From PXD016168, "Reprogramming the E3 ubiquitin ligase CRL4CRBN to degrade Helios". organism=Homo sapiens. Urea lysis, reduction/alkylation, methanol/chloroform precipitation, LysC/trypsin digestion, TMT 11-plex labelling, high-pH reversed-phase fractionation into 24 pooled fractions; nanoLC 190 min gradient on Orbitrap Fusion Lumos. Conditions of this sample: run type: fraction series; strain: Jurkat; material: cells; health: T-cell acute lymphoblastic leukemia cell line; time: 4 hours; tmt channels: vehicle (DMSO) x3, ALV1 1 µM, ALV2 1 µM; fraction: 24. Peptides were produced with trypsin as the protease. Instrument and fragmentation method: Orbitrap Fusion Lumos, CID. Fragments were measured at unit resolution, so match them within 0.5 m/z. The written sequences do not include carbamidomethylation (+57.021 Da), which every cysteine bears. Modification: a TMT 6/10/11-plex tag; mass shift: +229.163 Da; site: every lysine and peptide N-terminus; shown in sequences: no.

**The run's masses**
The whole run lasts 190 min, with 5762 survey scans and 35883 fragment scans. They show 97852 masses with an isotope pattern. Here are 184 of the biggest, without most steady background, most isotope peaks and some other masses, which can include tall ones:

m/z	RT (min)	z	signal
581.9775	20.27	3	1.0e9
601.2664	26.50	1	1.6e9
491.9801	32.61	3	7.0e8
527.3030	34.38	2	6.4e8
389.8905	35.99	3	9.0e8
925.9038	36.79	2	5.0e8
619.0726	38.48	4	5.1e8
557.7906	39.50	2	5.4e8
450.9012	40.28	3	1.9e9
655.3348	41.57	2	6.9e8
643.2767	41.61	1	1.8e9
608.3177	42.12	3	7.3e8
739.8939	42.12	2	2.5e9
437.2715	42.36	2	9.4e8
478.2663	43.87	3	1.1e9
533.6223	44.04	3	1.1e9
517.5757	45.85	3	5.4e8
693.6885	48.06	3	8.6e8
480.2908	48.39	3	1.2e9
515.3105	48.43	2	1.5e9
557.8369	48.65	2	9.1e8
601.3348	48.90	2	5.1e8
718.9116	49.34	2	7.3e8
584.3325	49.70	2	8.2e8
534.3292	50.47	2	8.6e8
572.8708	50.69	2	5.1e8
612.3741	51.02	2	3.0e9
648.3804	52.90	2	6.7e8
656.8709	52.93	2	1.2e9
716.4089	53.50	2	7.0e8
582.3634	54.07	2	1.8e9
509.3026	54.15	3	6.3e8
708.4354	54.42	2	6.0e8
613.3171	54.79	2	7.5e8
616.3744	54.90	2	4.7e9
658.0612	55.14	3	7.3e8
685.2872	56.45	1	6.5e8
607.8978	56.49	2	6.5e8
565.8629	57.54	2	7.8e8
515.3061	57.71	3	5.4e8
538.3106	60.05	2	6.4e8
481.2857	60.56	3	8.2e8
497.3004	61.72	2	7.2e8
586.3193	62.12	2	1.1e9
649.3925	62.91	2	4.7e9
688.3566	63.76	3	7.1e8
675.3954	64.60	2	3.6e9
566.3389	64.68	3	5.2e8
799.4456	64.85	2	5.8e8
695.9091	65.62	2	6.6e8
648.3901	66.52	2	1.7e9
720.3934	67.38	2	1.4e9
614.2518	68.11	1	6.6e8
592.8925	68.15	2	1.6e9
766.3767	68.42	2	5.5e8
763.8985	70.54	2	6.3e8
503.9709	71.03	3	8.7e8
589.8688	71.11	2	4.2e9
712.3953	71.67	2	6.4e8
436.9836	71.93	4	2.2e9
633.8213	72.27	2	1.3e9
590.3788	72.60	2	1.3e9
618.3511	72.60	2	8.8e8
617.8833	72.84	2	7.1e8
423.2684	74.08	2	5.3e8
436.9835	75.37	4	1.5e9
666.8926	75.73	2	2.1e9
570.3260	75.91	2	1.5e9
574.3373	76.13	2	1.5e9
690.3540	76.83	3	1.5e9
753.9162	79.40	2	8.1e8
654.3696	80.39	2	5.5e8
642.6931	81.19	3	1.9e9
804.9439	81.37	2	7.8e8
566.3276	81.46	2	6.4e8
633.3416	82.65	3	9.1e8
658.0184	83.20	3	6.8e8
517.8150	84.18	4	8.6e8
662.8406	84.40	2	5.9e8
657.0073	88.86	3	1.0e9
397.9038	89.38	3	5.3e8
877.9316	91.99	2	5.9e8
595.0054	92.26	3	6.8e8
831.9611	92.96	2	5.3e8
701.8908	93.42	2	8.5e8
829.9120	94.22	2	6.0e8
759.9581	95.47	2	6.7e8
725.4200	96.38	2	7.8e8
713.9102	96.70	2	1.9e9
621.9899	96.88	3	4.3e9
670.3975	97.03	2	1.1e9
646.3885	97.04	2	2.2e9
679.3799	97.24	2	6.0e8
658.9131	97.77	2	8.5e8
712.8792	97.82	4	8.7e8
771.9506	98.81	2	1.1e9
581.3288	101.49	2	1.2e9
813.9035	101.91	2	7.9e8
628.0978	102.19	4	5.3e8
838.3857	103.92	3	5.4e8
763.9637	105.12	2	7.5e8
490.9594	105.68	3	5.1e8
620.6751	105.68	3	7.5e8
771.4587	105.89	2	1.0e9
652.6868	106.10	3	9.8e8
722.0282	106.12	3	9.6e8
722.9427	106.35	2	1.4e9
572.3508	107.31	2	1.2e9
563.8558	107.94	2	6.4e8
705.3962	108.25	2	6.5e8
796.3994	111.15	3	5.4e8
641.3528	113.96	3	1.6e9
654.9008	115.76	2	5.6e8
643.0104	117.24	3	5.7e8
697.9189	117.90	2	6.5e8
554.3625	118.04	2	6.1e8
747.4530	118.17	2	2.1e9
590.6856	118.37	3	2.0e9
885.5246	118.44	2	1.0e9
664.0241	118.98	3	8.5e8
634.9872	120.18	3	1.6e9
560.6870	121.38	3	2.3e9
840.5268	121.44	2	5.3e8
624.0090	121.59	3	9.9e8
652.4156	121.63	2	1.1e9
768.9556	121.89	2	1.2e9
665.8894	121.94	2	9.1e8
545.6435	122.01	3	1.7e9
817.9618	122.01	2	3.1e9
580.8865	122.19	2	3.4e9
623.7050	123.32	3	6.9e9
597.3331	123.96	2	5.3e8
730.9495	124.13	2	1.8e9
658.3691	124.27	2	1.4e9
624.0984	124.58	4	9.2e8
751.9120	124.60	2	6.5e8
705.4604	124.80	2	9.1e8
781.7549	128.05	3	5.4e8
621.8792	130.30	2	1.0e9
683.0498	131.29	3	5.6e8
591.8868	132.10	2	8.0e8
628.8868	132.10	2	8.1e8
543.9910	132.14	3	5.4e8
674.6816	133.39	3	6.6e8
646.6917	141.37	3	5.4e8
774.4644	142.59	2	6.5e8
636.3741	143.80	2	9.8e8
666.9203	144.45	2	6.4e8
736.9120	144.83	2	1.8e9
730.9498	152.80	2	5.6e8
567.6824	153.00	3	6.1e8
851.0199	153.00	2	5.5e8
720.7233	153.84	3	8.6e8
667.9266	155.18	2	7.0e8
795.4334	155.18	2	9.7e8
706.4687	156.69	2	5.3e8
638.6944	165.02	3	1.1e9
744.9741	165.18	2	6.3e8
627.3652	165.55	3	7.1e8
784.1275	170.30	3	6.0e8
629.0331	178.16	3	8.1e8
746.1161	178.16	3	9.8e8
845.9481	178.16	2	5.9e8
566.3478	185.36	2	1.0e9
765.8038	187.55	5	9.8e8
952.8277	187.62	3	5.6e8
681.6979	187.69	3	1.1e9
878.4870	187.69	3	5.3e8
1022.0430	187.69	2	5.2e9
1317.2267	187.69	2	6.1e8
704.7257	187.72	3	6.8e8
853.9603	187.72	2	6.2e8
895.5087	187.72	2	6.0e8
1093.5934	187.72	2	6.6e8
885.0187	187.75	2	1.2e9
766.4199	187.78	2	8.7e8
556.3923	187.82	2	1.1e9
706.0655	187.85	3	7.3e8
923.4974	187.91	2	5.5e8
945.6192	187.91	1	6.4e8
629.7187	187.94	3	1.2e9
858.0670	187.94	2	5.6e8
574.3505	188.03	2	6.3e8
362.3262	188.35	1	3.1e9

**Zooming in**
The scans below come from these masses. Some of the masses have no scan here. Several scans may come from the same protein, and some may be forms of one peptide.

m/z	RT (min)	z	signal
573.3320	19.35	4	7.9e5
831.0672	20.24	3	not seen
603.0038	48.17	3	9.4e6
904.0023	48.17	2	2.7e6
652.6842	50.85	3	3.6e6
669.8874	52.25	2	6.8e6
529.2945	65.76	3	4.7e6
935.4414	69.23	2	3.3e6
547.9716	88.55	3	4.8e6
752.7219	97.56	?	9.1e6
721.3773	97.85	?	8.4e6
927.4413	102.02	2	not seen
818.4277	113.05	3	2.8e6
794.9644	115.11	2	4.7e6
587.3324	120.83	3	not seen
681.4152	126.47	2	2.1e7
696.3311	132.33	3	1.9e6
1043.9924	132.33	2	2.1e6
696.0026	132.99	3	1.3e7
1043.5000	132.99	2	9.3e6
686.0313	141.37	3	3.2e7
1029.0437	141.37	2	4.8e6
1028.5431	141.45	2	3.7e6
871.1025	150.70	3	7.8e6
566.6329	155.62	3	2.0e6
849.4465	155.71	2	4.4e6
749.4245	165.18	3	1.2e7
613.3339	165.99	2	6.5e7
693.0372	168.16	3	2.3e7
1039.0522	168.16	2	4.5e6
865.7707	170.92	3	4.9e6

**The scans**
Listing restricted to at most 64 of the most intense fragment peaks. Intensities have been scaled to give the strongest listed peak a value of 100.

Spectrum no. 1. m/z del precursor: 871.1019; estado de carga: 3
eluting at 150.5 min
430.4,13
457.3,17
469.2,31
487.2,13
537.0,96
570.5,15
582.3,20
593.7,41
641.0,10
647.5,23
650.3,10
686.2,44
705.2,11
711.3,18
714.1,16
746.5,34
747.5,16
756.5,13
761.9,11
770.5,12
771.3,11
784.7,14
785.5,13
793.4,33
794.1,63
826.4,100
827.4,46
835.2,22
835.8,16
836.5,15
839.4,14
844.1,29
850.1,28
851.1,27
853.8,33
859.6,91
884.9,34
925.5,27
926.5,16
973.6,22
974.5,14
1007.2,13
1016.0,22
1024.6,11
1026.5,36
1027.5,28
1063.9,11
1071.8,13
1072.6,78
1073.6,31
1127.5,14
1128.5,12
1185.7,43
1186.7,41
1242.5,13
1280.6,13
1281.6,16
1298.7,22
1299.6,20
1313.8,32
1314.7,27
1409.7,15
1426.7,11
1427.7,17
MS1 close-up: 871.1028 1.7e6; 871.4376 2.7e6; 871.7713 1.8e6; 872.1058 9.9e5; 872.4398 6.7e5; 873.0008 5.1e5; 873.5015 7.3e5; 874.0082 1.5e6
Fragment matches: 469.2 y3 +M(ox)M(ox)R, 582.3 y4 +L, 711.3 y5 +E, 826.4 y6 +D, 925.5 y7 +V, 1026.5 y8 +T, 1127.5 y9 +T, 1298.7 y11 +GN, 1426.7 y12 +Q, 714.1 y12^2+, 770.5 y13^2+ +I, 647.5 b4, 746.5 b5 +V, 859.6 b6 +L, 973.6 b7 +N, 1072.6 b8 +V, 537.0 b8^2+, 1185.7 b9 +I, 1313.8 b10 +Q, 686.2 b11^2+ +G, 793.4 b13^2+ +NT, 844.1 b14^2+ +T, 1280.6 y11-H2O, 1281.6 y11-NH3, 641.0 y11-H2O^2+, 1409.7 y12-NH3, 784.7 b13-H2O^2+, 835.2 b14-H2O^2+, 747.5 b5 M+1, 827.4 y6 M+1, 926.5 y7 M+1, 974.5 b7 M+1, 1027.5 y8 M+1, 1073.6 b8 M+1, 1128.5 y9 M+1, 1299.6 y11 M+1, 1314.7 b10 M+1
Leading candidate: SSNEVLNVIQGNTTVDELM(ox)M(ox)R (0.99)

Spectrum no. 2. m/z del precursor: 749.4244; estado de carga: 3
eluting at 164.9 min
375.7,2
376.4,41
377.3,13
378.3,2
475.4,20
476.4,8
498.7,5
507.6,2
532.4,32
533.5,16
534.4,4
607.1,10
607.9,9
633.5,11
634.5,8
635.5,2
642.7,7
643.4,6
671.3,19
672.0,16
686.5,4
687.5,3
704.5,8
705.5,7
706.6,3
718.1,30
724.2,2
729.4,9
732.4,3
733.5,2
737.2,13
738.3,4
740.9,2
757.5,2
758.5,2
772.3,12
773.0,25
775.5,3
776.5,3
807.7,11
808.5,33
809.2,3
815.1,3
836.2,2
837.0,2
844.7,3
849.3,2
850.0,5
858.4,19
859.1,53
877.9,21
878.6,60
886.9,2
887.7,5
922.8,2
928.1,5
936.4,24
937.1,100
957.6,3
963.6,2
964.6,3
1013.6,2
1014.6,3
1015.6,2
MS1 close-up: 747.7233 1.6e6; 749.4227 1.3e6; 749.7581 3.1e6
Fragment matches: 376.4 y1 +K, 475.4 y2 +V, 532.4 y3 +G, 633.5 y4 +T, 704.5 y5 +A, 775.5 y6 +A, 963.6 y8 +GM, 1013.6 b8, 607.1 b10^2+ +QA, 671.3 b12^2+ +AG, 772.3 b14^2+ +MA, 807.7 b15^2+ +A, 858.4 b16^2+ +T, 686.5 y5-H2O, 757.5 y6-H2O, 808.5 y15-H2O^2+, 936.4 b18^2+ or y18-H2O^2+, 377.3 y1 M+1, 476.4 y2 M+1
Leading candidate: QALAEATVQAAGMAATGVK (0.90)

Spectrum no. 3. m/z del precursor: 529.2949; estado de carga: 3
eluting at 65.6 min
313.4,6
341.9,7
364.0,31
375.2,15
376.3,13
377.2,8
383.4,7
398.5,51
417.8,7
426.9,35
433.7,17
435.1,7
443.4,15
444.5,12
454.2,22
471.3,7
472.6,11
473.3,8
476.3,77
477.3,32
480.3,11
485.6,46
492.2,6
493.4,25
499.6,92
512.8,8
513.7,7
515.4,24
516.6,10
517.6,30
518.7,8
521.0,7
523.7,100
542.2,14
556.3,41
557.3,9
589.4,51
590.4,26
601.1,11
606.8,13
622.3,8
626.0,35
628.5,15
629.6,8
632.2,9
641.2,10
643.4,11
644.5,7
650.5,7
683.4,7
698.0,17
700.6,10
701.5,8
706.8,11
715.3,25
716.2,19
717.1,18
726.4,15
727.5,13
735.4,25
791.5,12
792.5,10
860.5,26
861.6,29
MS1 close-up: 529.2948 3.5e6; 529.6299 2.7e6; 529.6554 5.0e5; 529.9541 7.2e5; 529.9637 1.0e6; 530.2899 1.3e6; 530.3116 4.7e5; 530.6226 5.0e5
Fragment matches: 375.2 y3 +SLR, 476.3 y4 +T, 589.4 y5 +L, 726.4 y6 +H, 364.0 y6^2+, 472.6 y8^2+ +GC, 443.4 b2 +VN, 643.4 b4 +LS, 860.5 b6 +GC, 499.6 b7^2+ +H, 683.4 b5-NH3, 477.3 y4 M+1, 590.4 y5 M+1
Leading candidate: VNLSGCHLTSLR (0.99)

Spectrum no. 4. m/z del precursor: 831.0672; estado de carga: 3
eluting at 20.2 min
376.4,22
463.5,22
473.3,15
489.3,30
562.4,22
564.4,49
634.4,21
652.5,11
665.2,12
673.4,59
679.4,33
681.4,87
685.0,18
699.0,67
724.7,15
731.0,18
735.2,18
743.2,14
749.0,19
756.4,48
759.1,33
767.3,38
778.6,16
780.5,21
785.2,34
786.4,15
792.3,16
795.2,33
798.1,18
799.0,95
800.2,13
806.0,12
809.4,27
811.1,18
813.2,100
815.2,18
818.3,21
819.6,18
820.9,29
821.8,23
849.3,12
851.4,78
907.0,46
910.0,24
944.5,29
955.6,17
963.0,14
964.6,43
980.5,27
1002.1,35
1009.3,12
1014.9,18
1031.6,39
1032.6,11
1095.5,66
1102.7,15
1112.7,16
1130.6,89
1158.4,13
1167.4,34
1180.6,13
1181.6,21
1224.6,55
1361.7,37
Fragment matches: 376.4 y1 +K, 463.5 y2 +S, 564.4 y3 +T, 679.4 y4 +D, 851.4 y6 +GD, 980.5 y7 +E, 1095.5 y8 +D, 1224.6 y9 +E, 1361.7 y10 +H, 681.4 y10^2+, 731.0 y11^2+ +V, 818.3 y13^2+ +SS, 910.0 y15^2+ +PS, 1002.1 y17^2+ +PS, 489.3 b3 +SAT, 673.4 b5 +PS, 944.5 b8 +PSS, 1031.6 b9 +S, 1130.6 b10 +V, 634.4 b11^2+ +H, 699.0 b12^2+ +E, 756.4 b13^2+ +D, 820.9 b14^2+ +E, 849.3 b15^2+ +G, 907.0 b16^2+ +D, 964.6 b17^2+ +D, 1014.9 b18^2+ +T, 955.6 b17-H2O^2+, 1032.6 b9 M+1
Leading candidate: SATPSPSSSVHEDEGDDTSK (0.99)

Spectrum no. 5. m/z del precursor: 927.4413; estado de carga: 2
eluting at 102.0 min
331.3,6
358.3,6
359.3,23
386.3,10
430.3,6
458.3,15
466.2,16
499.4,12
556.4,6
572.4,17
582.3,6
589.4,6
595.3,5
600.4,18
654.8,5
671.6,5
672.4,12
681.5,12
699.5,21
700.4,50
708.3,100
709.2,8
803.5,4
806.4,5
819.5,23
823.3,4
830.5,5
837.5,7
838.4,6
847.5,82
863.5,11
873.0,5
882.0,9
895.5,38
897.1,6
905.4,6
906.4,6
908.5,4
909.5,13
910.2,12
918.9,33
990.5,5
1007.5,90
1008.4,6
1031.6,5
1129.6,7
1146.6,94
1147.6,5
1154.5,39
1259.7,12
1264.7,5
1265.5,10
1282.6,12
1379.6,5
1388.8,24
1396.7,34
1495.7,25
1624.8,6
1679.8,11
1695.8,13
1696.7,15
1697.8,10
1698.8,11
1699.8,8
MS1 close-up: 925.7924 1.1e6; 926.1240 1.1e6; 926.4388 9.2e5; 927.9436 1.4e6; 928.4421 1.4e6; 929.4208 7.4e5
Fragment matches: 466.2 y3 +CMR, 595.3 y4 +E, 708.3 y5 +I, 823.3 y6 +D, 1007.5 y8 +PS, 1154.5 y9 +F, 1282.6 y10 +Q, 1396.7 y11 +N, 1495.7 y12 +V, 359.3 b1 +E, 458.3 b2 +V, 572.4 b3 +N, 700.4 b4 +Q, 847.5 b5 +F, 1031.6 b7 +PS, 1146.6 b8 +D, 1259.7 b9 +I, 1388.8 b10 +E, 1679.8 b12 +CM, 806.4 y6-NH3, 990.5 y8-NH3, 1264.7 y10-H2O, 1265.5 y10-NH3, 1379.6 y11-NH3, 830.5 b5-NH3, 1129.6 b8-NH3, 331.3 a1, 430.3 a2, 672.4 a4, 819.5 a5, 918.9 precursor-H2O^2+, 709.2 y5 M+1, 1008.4 y8 M+1, 1147.6 b8 M+1
Leading candidate: EVNQFPSDIECMR (0.99)

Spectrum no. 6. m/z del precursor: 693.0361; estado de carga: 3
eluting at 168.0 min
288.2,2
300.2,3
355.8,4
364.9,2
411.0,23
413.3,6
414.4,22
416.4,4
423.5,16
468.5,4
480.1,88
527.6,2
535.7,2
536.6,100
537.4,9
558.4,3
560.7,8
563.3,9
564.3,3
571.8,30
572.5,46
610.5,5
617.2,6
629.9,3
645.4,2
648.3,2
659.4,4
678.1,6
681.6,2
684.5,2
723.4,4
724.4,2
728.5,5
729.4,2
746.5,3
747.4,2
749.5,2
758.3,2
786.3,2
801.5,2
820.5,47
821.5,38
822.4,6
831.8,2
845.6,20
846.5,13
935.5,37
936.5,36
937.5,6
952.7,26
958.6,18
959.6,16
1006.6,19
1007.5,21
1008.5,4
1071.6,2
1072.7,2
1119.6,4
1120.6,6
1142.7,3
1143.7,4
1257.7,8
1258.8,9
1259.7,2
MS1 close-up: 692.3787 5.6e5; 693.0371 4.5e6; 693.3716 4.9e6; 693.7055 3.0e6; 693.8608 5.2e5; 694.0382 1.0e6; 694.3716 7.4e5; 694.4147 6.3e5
Fragment matches: 288.2 y2 +LR, 416.4 y3 +Q, 723.4 y5 +CF, 820.5 y6 +P, 411.0 y6^2+, 935.5 y7 +D, 468.5 y7^2+, 1006.6 y8 +A, 1119.6 y9 +L, 558.4 b3 +EQA, 659.4 b4 +T, 746.5 b5 +S, 845.6 b6 +V, 423.5 b6^2+, 958.6 b7 +L, 480.1 b7^2+, 1071.6 b8 +L, 536.6 b8^2+, 1142.7 b9 +A, 571.8 b9^2+, 1257.7 b10 +D, 678.1 b11^2+ +P, 728.5 b5-H2O, 747.4 b5 M+1, 846.5 b6 M+1
Leading candidate: EQATSVLLADPCFQLR (0.99)

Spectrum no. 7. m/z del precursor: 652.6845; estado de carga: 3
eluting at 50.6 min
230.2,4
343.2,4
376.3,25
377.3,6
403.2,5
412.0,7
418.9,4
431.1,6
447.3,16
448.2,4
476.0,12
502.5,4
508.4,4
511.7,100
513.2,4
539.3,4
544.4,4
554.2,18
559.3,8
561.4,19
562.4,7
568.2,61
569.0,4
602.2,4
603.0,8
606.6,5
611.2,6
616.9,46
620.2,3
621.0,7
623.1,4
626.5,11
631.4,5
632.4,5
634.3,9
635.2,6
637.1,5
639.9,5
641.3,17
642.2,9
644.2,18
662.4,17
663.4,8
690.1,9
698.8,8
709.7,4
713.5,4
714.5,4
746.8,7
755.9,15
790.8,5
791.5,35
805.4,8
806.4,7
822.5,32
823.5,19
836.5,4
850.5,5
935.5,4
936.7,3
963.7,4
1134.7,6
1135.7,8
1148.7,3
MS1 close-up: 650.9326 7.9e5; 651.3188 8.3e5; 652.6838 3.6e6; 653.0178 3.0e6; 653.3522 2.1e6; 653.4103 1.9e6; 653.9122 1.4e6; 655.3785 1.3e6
Fragment matches: 376.3 y1 +K, 447.3 y2 +A, 561.4 y3 +N, 662.4 y4 +T, 822.5 y5 +C, 935.5 y6 +I, 616.9 y9^2+ +INA, 539.3 b3 +GHD, 836.5 b6 +SPI, 476.0 b7^2+ +N, 511.7 b8^2+ +A, 1134.7 b9 +I, 568.2 b9^2+, 698.8 b11^2+ +CT, 790.8 b13^2+ +NA, 805.4 y5-NH3, 377.3 y1 M+1, 448.2 y2 M+1, 562.4 y3 M+1, 663.4 y4 M+1, 823.5 y5 M+1
Leading candidate: GHDSPINAICTNAK (0.99)

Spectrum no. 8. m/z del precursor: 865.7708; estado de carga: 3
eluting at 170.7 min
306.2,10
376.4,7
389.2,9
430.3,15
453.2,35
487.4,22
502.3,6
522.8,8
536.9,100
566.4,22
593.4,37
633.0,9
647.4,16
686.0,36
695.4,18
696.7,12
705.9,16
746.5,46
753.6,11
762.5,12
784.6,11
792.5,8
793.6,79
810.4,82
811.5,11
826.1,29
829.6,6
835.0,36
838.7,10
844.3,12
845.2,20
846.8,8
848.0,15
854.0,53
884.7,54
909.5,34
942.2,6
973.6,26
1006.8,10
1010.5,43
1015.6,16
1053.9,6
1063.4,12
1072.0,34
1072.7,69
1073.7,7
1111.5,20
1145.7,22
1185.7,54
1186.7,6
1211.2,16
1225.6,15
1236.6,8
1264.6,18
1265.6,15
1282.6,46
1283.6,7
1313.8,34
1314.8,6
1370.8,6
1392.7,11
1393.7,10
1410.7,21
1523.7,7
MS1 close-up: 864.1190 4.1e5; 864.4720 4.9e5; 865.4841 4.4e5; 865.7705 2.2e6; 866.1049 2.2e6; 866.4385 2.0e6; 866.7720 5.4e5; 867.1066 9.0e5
Compared with scan 1, the neutral mass is about 15.99 Da lighter. Recurring here: that scan's b7, b8, b8^2+, b9, b10, b11^2+, b13^2+ and b14^2+. Moved by the same mass: scan 1's y3 to 453.2, y4 to 566.4, y5 to 695.4, y6 to 810.4, y7 to 909.5.
Fragment matches: 306.2 y2 +MR, 453.2 y3 +M(ox), 566.4 y4 +L, 695.4 y5 +E, 810.4 y6 +D, 909.5 y7 +V, 1010.5 y8 +T, 1111.5 y9 +T, 1225.6 y10 +N, 1282.6 y11 +G, 1410.7 y12 +Q, 705.9 y12^2+, 1523.7 y13 +I, 762.5 y13^2+, 647.4 b4, 746.5 b5 +V, 430.3 b6^2+ +L, 973.6 b7 +N, 487.4 b7^2+, 1072.7 b8 +V, 536.9 b8^2+, 1185.7 b9 +I, 593.4 b9^2+, 1313.8 b10 +Q, 1370.8 b11 +G, 686.0 b11^2+, 793.6 b13^2+ +NT, 844.3 b14^2+ +T, 1015.6 b17^2+ +VDE, 1072.0 b18^2+ +L, 1145.7 b19^2+ +M(ox), 1211.2 b20^2+ +M, 1264.6 y11-H2O, 633.0 y11-H2O^2+, 1392.7 y12-H2O, 753.6 y13-H2O^2+, 784.6 b13-H2O^2+, 835.0 b14-H2O^2+, 884.7 b15-H2O^2+, 942.2 b16-H2O^2+, 1006.8 b17-H2O^2+, 1063.4 b18-H2O^2+, 376.4 a2, 811.5 y6 M+1, 1073.7 b8 M+1, 1186.7 b9 M+1, 1265.6 y11-H2O M+1, 1283.6 y11 M+1, 1314.8 b10 M+1, 1393.7 y12-H2O M+1
Leading candidate: SSNEVLNVIQGNTTVDELM(ox)MR (0.80); else SSNEVLNVIQGNTTVDELMM(ox)R (0.15)

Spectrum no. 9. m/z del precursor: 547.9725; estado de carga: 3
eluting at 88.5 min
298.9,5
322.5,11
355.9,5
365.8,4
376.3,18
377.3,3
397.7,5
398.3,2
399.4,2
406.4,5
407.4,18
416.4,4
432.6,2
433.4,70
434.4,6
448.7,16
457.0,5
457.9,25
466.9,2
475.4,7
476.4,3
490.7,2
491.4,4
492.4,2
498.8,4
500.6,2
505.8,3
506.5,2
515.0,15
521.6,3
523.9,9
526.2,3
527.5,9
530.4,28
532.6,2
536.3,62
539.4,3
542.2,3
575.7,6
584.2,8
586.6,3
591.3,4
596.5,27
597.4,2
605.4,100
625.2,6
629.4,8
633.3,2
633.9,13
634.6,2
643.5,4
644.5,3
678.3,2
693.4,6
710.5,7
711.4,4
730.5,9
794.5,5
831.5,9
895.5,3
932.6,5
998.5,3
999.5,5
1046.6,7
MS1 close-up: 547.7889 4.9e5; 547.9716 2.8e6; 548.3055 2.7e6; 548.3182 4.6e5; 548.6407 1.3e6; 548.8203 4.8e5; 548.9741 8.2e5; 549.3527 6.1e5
Fragment matches: 376.3 y1 +K, 433.4 y2 +G, 596.5 y3 +Y, 710.5 y4 +N, 406.4 y5^2+ +T, 457.0 y6^2+ +T, 530.4 b2 +WN, 629.4 b3 +V, 730.5 b4 +T, 831.5 b5 +T, 932.6 b6 +T, 1046.6 b7 +N, 523.9 b7^2+, 605.4 b8^2+ +Y, 633.9 b9^2+ +G, 693.4 y4-NH3, 407.4 b5-H2O^2+, 457.9 b6-H2O^2+, 515.0 b7-H2O^2+, 377.3 y1 M+1, 434.4 y2 M+1, 597.4 y3 M+1, 711.4 y4 M+1
Leading candidate: WNVTTTNYGK (0.99)

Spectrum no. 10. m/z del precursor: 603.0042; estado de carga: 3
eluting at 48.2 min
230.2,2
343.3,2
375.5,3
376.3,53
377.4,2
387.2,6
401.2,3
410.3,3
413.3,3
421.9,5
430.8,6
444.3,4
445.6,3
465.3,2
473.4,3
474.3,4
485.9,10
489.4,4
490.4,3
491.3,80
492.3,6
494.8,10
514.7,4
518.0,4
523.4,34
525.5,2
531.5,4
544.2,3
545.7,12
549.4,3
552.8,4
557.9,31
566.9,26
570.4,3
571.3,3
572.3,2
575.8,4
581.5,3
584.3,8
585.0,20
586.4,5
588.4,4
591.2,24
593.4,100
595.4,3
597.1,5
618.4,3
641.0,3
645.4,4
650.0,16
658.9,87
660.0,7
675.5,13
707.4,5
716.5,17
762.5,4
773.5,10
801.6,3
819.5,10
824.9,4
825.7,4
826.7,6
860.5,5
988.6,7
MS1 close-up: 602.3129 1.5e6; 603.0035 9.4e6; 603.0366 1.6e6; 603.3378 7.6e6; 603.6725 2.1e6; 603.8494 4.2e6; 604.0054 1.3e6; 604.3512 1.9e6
Fragment matches: 376.3 y1 +K, 491.3 y2 +D, 675.5 y4 +AL, 762.5 y5 +S, 819.5 y6 +G, 410.3 y6^2+, 518.0 y8^2+ +SQ, 343.3 b1 +L, 444.3 b2 +T, 531.5 b3 +S, 645.4 b4 +N, 773.5 b5 +Q, 860.5 b6 +S, 430.8 b6^2+, 988.6 b7 +Q, 494.8 b7^2+, 523.4 b8^2+ +G, 566.9 b9^2+ +S, 658.9 b11^2+ +AL, 716.5 b12^2+ +D, 473.4 y2-H2O, 586.4 y3-H2O, 485.9 b7-H2O^2+, 557.9 b9-H2O^2+, 593.4 b10-H2O^2+, 650.0 b11-H2O^2+, 377.4 y1 M+1, 492.3 y2 M+1
Leading candidate: LTSNQSQGSALDK (0.99)

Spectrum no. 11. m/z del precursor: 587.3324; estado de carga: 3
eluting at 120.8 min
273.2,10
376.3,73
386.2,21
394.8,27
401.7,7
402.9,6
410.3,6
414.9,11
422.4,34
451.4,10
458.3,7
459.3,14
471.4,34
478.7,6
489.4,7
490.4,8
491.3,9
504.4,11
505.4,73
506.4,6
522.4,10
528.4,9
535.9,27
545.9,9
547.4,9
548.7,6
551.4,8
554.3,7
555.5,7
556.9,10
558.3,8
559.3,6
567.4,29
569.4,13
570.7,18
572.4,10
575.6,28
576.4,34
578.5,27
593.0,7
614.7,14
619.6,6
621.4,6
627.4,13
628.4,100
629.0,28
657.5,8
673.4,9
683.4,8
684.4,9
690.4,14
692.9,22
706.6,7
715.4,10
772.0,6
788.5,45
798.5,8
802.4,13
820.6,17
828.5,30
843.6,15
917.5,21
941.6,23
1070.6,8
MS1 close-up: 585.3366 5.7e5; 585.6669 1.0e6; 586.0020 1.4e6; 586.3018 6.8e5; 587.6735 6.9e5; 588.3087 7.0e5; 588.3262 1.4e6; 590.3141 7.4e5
Fragment matches: 376.3 y1 +K, 505.4 y2 +E, 576.4 y3 +A, 690.4 y4 +N, 410.3 y5^2+ +E, 715.4 b4, 828.5 b5 +L, 414.9 b5^2+, 941.6 b6 +L, 471.4 b6^2+, 1070.6 b7 +E, 535.9 b7^2+, 593.0 b8^2+ +N, 628.4 b9^2+ +A, 692.9 b10^2+ +E, 673.4 y4-NH3, 802.4 y5-NH3, 619.6 b9-H2O^2+, 506.4 y2 M+1
Leading candidate: LENELLENAEK (0.99)

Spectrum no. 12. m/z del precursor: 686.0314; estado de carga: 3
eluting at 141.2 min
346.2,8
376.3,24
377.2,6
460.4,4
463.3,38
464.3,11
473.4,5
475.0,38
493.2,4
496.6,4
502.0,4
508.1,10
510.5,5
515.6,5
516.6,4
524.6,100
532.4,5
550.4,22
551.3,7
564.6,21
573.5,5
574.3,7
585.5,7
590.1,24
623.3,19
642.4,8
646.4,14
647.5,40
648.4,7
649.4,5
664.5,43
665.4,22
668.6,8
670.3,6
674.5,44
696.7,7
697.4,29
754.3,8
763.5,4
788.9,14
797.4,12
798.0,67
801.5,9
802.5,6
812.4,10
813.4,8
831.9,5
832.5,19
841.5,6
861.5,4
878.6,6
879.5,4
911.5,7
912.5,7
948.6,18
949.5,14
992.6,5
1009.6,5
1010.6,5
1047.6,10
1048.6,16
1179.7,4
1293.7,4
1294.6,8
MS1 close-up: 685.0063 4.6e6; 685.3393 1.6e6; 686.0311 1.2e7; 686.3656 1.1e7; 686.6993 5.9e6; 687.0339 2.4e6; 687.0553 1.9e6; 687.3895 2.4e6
Fragment matches: 376.3 y1 +K, 463.3 y2 +S, 550.4 y3 +S, 664.5 y4 +N, 763.5 y5 +V, 878.6 y6 +D, 1009.6 y7 +M, 574.3 b3 +SQE, 801.5 b5 +LN, 948.6 b6 +F, 475.0 b6^2+, 1047.6 b7 +V, 524.6 b7^2+, 590.1 b8^2+ +M, 1293.7 b9 +D, 647.5 b9^2+, 797.4 b12^2+ +VNS, 532.4 y3-H2O, 646.4 y4-H2O, 670.3 b4-NH3, 831.9 b13-H2O^2+, 377.2 y1 M+1, 464.3 y2 M+1, 551.3 y3 M+1, 665.4 y4 M+1, 879.5 y6 M+1
Leading candidate: SQELNFVMDVNSSK (0.99)

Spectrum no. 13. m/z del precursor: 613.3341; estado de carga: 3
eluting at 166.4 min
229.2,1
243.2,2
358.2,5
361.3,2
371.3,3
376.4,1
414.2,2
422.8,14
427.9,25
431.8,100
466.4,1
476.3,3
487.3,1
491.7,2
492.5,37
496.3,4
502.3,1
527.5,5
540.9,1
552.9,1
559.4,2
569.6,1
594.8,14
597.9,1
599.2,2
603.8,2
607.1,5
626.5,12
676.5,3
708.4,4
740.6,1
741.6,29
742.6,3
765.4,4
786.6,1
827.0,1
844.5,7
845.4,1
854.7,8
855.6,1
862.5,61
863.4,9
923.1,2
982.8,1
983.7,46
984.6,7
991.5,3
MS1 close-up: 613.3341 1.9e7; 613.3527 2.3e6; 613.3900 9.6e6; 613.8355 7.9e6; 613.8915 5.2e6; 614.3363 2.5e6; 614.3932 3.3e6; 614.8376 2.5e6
Fragment matches: none
Leading candidate: unassigned

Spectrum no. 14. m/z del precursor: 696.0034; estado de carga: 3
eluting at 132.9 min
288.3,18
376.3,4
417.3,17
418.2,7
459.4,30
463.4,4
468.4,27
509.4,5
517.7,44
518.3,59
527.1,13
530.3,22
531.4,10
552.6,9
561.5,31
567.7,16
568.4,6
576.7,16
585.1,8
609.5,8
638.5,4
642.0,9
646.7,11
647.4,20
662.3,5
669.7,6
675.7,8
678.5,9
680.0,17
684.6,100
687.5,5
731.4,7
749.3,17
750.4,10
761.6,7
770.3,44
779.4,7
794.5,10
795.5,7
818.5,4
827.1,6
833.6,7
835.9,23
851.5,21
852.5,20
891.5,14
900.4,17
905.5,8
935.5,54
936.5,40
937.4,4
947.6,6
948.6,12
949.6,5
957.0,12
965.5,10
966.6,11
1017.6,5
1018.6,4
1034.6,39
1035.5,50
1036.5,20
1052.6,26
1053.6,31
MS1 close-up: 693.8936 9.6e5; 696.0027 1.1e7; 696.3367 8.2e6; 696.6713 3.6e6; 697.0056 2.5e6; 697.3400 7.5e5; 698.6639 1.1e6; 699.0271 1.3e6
Fragment matches: 288.3 y2 +LR, 417.3 y3 +E, 530.3 y4 +L, 794.5 y6 +TY, 851.5 y7 +G, 965.5 y8 +N, 1052.6 y9 +S, 527.1 y9^2+, 576.7 y10^2+ +V, 669.7 y11^2+ +W, 662.3 b4, 749.3 b5 +S, 935.5 b6 +W, 468.4 b6^2+, 1034.6 b7 +V, 561.5 b8^2+ +S, 646.7 b10^2+ +NG, 833.6 y7-H2O, 948.6 y8-NH3, 761.6 y13-H2O^2+, 731.4 b5-H2O, 609.5 b9-H2O^2+, 770.3 y13^2+ or b12-H2O^2+, 531.4 y4 M+1, 750.4 b5 M+1, 936.5 b6 M+1, 949.6 y8-NH3 M+1
Leading candidate: SDDDSWVSNGTYLELR (0.99)

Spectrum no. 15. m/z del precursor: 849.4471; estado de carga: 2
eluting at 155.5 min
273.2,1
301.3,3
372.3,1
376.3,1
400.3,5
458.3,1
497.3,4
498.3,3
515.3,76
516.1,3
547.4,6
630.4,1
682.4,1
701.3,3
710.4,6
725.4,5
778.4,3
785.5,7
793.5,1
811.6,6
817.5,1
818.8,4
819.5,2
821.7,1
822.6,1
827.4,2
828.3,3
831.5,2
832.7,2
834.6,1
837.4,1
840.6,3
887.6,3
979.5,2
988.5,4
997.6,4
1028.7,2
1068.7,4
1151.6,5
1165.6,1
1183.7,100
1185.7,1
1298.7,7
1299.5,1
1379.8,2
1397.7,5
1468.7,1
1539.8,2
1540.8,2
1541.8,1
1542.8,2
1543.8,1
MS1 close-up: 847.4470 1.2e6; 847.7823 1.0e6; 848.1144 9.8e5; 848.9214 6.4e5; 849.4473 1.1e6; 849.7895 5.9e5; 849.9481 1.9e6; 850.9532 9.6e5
Fragment matches: 515.3 y5, 701.3 y7 +AD, 887.6 y8 +W, 988.5 y9 +T, 1151.6 y10 +Y, 1298.7 y11 +F, 1397.7 y12 +V, 547.4 b3 +AVF, 710.4 b4 +Y, 811.6 b5 +T, 997.6 b6 +W, 1068.7 b7 +A, 1183.7 b8 +D, 497.3 y5-H2O, 979.5 b6-H2O, 1165.6 b8-H2O, 273.2 a1, 372.3 a2, 840.6 precursor-H2O^2+, 1299.5 y11 M+1
Leading candidate: AVFYTWADPVGSR (0.99)

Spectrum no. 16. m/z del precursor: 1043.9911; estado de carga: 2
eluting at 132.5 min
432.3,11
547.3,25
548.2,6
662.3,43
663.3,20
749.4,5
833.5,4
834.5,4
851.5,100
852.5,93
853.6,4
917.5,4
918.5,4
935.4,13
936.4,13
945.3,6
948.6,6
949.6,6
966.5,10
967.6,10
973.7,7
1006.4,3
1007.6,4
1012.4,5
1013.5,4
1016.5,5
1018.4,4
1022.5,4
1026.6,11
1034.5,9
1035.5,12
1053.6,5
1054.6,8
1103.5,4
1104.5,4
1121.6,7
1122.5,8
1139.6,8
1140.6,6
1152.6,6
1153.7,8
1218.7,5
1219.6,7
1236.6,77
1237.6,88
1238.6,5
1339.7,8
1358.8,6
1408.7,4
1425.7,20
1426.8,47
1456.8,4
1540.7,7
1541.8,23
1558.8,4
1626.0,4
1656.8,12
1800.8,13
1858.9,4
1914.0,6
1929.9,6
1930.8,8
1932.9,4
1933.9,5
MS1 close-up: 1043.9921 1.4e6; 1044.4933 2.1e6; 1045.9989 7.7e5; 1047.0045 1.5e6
Relative to scan 14, the neutral mass is about 0.98 Da heavier. The peaks in common include scan 14's b4, b5, b6, b7 and y7.
Fragment matches: 851.5 y7, 966.5 y8 +N(deam), 1053.6 y9 +S, 1152.6 y10 +V, 1425.7 y12 +SW, 432.3 b2 +SD, 547.3 b3 +D, 662.3 b4 +D, 749.4 b5 +S, 935.4 b6 +W, 1034.5 b7 +V, 1121.6 b8 +S, 1236.6 b9 +N(deam), 833.5 y7-H2O, 948.6 y8-H2O, 1408.7 y12-NH3, 917.5 b6-H2O, 1016.5 b7-H2O, 1103.5 b8-H2O, 1218.7 b9-H2O, 1219.6 b9-NH3, 1006.4 a7, 548.2 b3 M+1, 663.3 b4 M+1
Leading candidate: SDDDSWVSN(deam)GTYLELR (0.99)

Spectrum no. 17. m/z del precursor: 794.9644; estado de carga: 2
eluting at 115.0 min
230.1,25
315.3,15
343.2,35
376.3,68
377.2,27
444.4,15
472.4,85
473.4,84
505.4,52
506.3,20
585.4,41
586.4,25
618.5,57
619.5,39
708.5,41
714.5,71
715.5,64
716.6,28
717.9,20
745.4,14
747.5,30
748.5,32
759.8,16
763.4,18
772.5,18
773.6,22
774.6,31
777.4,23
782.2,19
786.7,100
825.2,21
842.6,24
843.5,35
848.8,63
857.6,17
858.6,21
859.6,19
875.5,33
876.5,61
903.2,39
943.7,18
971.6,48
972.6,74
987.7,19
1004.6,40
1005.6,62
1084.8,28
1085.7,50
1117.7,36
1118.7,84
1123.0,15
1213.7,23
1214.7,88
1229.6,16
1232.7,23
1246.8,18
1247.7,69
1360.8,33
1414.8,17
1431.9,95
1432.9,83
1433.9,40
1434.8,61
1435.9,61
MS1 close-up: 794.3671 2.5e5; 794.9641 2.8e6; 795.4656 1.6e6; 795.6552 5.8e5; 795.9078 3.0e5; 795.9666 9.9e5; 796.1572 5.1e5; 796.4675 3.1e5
Fragment matches: 376.3 y1 +K, 505.4 y2 +E, 618.5 y3 +I, 747.5 y4 +E, 875.5 y5 +Q, 1004.6 y6 +E, 1117.7 y7 +L, 1246.8 y8 +E, 343.2 b1 +L, 472.4 b2 +E, 585.4 b3 +L, 714.5 b4 +E, 842.6 b5 +Q, 971.6 b6 +E, 1084.8 b7 +I, 1213.7 b8 +E, 857.6 y5-H2O, 858.6 y5-NH3, 987.7 y6-NH3, 1229.6 y8-NH3, 315.3 a1, 444.4 a2, 506.3 y2 M+1
Leading candidate: LELEQEIEK (0.99)

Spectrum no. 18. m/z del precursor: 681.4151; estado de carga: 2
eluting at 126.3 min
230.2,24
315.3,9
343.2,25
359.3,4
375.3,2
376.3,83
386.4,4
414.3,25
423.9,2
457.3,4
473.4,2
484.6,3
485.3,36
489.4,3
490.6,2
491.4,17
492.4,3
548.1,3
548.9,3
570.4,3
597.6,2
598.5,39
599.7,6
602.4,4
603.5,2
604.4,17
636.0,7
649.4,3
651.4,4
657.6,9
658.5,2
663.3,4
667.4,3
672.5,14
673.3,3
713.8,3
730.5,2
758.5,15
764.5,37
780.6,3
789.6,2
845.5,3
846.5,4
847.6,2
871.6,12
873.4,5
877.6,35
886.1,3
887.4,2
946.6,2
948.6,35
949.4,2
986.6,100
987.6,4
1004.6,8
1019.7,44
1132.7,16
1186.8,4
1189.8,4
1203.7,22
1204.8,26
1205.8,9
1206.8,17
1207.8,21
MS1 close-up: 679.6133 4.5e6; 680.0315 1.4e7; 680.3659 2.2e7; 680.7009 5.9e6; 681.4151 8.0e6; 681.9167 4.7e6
Fragment matches: 376.3 y1 +K, 491.4 y2 +D, 604.4 y3 +L, 764.5 y4 +C, 877.6 y5 +L, 948.6 y6 +A, 1019.7 y7 +A, 343.2 b1 +L, 414.3 b2 +A, 485.3 b3 +A, 598.5 b4 +L, 758.5 b5 +C, 871.6 b6 +L, 986.6 b7 +D, 359.3 y1-NH3, 473.4 y2-H2O, 315.3 a1, 386.4 a2, 457.3 a3, 730.5 a5, 672.5 precursor-H2O^2+, 492.4 y2 M+1, 599.7 b4 M+1, 987.6 b7 M+1
Leading candidate: LAALCLDK (0.99)

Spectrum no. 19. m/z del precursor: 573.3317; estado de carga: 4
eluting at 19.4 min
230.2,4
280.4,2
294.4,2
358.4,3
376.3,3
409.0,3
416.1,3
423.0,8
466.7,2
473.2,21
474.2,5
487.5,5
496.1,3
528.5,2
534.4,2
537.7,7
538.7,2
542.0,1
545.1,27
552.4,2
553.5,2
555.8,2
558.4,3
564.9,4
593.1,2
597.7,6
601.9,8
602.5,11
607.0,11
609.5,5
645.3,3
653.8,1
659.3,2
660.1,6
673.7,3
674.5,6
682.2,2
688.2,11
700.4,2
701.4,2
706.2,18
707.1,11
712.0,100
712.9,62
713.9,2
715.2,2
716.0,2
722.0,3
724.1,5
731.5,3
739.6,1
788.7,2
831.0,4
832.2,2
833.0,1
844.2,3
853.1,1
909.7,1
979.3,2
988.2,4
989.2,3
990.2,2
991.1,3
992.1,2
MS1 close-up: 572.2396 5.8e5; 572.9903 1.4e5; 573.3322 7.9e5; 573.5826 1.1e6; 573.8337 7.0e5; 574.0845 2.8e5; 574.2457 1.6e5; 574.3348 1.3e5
Fragment matches: 376.3 y1 +K, 473.2 y2 +P, 601.9 y6^2+, 659.3 y7^2+ +D, 724.1 y8^2+ +E, 545.1 b5^2+, 673.7 b7^2+ +EE, 607.0 b9^3+ +NK, 474.2 y2 M+1
Leading candidate: KQEEDEENKPK (0.99)

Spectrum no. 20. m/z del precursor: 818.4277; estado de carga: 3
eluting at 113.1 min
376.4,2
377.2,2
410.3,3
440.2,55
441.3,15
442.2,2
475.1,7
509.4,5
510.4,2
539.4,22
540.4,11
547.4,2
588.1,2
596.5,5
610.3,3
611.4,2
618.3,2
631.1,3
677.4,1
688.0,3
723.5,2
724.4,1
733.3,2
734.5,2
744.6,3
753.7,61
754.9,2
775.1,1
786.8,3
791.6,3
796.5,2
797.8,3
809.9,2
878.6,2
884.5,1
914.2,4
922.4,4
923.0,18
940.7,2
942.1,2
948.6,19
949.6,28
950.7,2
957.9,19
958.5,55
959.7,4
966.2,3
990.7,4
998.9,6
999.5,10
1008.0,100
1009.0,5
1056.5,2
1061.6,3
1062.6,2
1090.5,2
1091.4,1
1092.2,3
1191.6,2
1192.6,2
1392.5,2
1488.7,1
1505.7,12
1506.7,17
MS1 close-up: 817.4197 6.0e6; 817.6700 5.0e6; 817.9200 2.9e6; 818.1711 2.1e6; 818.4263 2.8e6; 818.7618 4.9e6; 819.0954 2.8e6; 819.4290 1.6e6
Fragment matches: 440.2 y4, 539.4 y5 +V, 610.3 y6 +A, 723.5 y7 +L, 948.6 y9 +PQ, 1061.6 y10 +L, 547.4 b3 +M(ox)VA, 618.3 b4 +A, 1090.5 b8, 1191.6 b9 +T, 1392.5 b11 +SN, 1505.7 b12 +L, 753.7 b12^2+, 957.9 b16^2+, 688.0 b11-H2O^2+, 744.6 b12-H2O^2+, 441.3 y4 M+1, 611.4 y6 M+1, 1062.6 y10 M+1, 1091.4 b8 M+1
Leading candidate: M(ox)VAADNQDTSNLPQLAVPAPR (0.99)

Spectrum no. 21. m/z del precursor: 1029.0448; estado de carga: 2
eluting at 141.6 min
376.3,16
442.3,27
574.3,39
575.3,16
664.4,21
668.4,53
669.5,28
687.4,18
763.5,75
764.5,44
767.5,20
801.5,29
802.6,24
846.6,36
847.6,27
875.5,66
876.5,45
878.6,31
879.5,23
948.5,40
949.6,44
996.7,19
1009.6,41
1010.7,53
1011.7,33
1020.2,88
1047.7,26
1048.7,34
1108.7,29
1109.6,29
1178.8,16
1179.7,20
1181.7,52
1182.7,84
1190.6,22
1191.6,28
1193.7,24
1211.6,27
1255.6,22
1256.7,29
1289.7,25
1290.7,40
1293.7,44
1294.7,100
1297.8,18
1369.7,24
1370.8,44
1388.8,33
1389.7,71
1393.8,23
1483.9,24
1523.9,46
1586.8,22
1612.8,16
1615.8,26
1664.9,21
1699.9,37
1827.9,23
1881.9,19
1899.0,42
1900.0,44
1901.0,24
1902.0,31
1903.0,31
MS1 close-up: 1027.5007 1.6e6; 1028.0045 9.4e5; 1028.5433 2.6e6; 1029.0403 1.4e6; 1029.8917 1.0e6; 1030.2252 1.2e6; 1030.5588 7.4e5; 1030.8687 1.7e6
Fragment matches: 376.3 y1 +K, 664.4 y4 +NSS, 763.5 y5 +V, 878.6 y6 +D, 1009.6 y7 +M, 1108.7 y8 +V, 1255.6 y9 +F, 1369.7 y10 +N, 574.3 b3 +SQE, 687.4 b4 +L, 801.5 b5 +N, 948.5 b6 +F, 1047.7 b7 +V, 1178.8 b8 +M, 1293.7 b9 +D, 575.3 b3 M+1, 764.5 y5 M+1
Leading candidate: SQELNFVMDVNSSK isolated at M+1 (0.95)

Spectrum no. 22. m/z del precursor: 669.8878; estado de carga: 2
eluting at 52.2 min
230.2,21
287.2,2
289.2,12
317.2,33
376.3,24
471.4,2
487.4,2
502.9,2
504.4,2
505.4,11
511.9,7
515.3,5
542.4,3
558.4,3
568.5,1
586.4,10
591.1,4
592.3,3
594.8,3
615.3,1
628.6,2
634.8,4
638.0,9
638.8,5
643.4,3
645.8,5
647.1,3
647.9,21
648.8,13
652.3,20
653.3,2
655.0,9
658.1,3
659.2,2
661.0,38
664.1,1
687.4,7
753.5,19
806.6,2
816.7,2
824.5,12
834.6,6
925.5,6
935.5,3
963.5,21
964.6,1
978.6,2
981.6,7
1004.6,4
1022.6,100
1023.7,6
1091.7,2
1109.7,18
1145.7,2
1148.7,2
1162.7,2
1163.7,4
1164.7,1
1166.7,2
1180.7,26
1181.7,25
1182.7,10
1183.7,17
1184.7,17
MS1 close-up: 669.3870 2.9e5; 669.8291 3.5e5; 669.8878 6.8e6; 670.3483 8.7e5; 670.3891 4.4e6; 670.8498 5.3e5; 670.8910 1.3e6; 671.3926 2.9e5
Fragment matches: 376.3 y1 +K, 505.4 y2 +E, 652.3 y3 +F, 753.5 y4 +T, 824.5 y5 +A, 925.5 y6 +T, 1022.6 y7 +P, 511.9 y7^2+, 317.2 b1 +S, 515.3 b3 +PT, 586.4 b4 +A, 687.4 b5 +T, 834.6 b6 +F, 963.5 b7 +E, 1004.6 y7-H2O, 289.2 a1, 558.4 a4, 935.5 a7, 661.0 precursor-H2O^2+, 653.3 y3 M+1, 964.6 b7 M+1, 1023.7 y7 M+1
Leading candidate: SPTATFEK (0.99)

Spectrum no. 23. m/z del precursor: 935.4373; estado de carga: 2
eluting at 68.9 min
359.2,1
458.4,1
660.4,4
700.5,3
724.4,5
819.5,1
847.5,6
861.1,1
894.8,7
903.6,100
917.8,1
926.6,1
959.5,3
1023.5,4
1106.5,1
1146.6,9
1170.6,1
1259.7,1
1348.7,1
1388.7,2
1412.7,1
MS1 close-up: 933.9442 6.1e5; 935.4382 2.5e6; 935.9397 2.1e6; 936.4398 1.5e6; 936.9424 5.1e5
Against scan 5, this peptide measures about 15.99 Da heavier. Shared peaks include scan 5's b1, b2, b4, b5, b8, b9 and b10. Shifted by that mass: that scan's y5 to 724.4, y8 to 1023.5, y9 to 1170.6, y11 to 1412.7.
Fragment matches: 724.4 y5, 1023.5 y8 +PSD, 1170.6 y9 +F, 1412.7 y11 +NQ, 359.2 b1 +E, 458.4 b2 +V, 700.5 b4 +NQ, 847.5 b5 +F, 1146.6 b8 +PSD, 1259.7 b9 +I, 1388.7 b10 +E, 926.6 b6-H2O
Leading candidate: EVNQFPSDIECM(ox)R (0.99)

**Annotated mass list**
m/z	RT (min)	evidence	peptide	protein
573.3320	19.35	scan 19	KQEEDEENKPK	ANKHD1
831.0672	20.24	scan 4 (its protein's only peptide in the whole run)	SATPSPSSSVHEDEGDDTSK	TOX (rests on one peptide)
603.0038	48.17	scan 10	LTSNQSQGSALDK	KIF21B
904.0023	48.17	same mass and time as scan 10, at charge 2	LTSNQSQGSALDK	KIF21B
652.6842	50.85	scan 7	GHDSPINAICTNAK	KIF21B
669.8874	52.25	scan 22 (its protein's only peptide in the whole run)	SPTATFEK	GPBP1L1 (rests on one peptide)
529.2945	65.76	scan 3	VNLSGCHLTSLR	FBXL18
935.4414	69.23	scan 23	EVNQFPSDIECM(ox)R	ANKHD1
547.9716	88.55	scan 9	WNVTTTNYGK	RNF123
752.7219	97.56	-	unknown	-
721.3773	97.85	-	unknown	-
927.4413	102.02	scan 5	EVNQFPSDIECMR	ANKHD1
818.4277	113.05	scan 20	M(ox)VAADNQDTSNLPQLAVPAPR	ANKHD1
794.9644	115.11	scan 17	LELEQEIEK	NIN
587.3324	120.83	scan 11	LENELLENAEK	NIN
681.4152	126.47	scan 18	LAALCLDK	FBXL18
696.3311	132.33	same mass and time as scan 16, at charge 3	SDDDSWVSN(deam)GTYLELR	OSBPL3
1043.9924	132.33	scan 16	SDDDSWVSN(deam)GTYLELR	OSBPL3
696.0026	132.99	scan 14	SDDDSWVSNGTYLELR	OSBPL3
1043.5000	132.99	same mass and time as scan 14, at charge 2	SDDDSWVSNGTYLELR	OSBPL3
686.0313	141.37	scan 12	SQELNFVMDVNSSK	ANKHD1
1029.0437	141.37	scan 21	SQELNFVMDVNSSK isolated at M+1	ANKHD1
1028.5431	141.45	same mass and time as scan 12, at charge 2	SQELNFVMDVNSSK	ANKHD1
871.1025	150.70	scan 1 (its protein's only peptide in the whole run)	SSNEVLNVIQGNTTVDELM(ox)M(ox)R	FAF1 (rests on one peptide)
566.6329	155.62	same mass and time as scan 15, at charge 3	AVFYTWADPVGSR	VPS13A
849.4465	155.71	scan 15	AVFYTWADPVGSR	VPS13A
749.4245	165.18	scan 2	QALAEATVQAAGMAATGVK	VPS13A
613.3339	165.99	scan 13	unknown	-
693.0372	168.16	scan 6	EQATSVLLADPCFQLR	RNF123
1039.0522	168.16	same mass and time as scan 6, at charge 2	EQATSVLLADPCFQLR	RNF123
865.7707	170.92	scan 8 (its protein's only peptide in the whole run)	SSNEVLNVIQGNTTVDELM(ox)MR (site uncertain)	FAF1 (rests on one peptide)

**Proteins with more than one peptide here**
- Scans 2 and 15: 2 peptides of Intermembrane lipid transfer protein VPS13A (VPS13A, Q96RL7). These scans cover residues 1180-1198 and 2444-2456 of its 3174 residues.
- Scans 3 and 18: 2 peptides of F-box/LRR-repeat protein 18 (FBXL18, Q96ME1). These scans cover residues 59-66 and 124-135 of its 718 residues.
- Scans 5, 12, 19, 20, 21 and 23: 4 peptides of Ankyrin repeat and KH domain-containing protein 1 (ANKHD1, Q8IWZ3). These scans cover residues 1380-1392, 1470-1480, 1611-1624 and 2112-2132 of its 2542 residues.
- Scans 6 and 9: 2 peptides of E3 ubiquitin-protein ligase RNF123 (RNF123, Q5XPI4). These scans cover residues 181-190 and 1169-1184 of its 1314 residues.
- Scans 7 and 10: 2 peptides of Kinesin-like protein KIF21B (KIF21B, O75037). These scans cover residues 1256-1268 and 1585-1598 of its 1637 residues.
- Scans 11 and 17: 2 peptides of Ninein (NIN, Q8N4C6). These scans cover residues 453-461 and 483-493 of its 2090 residues.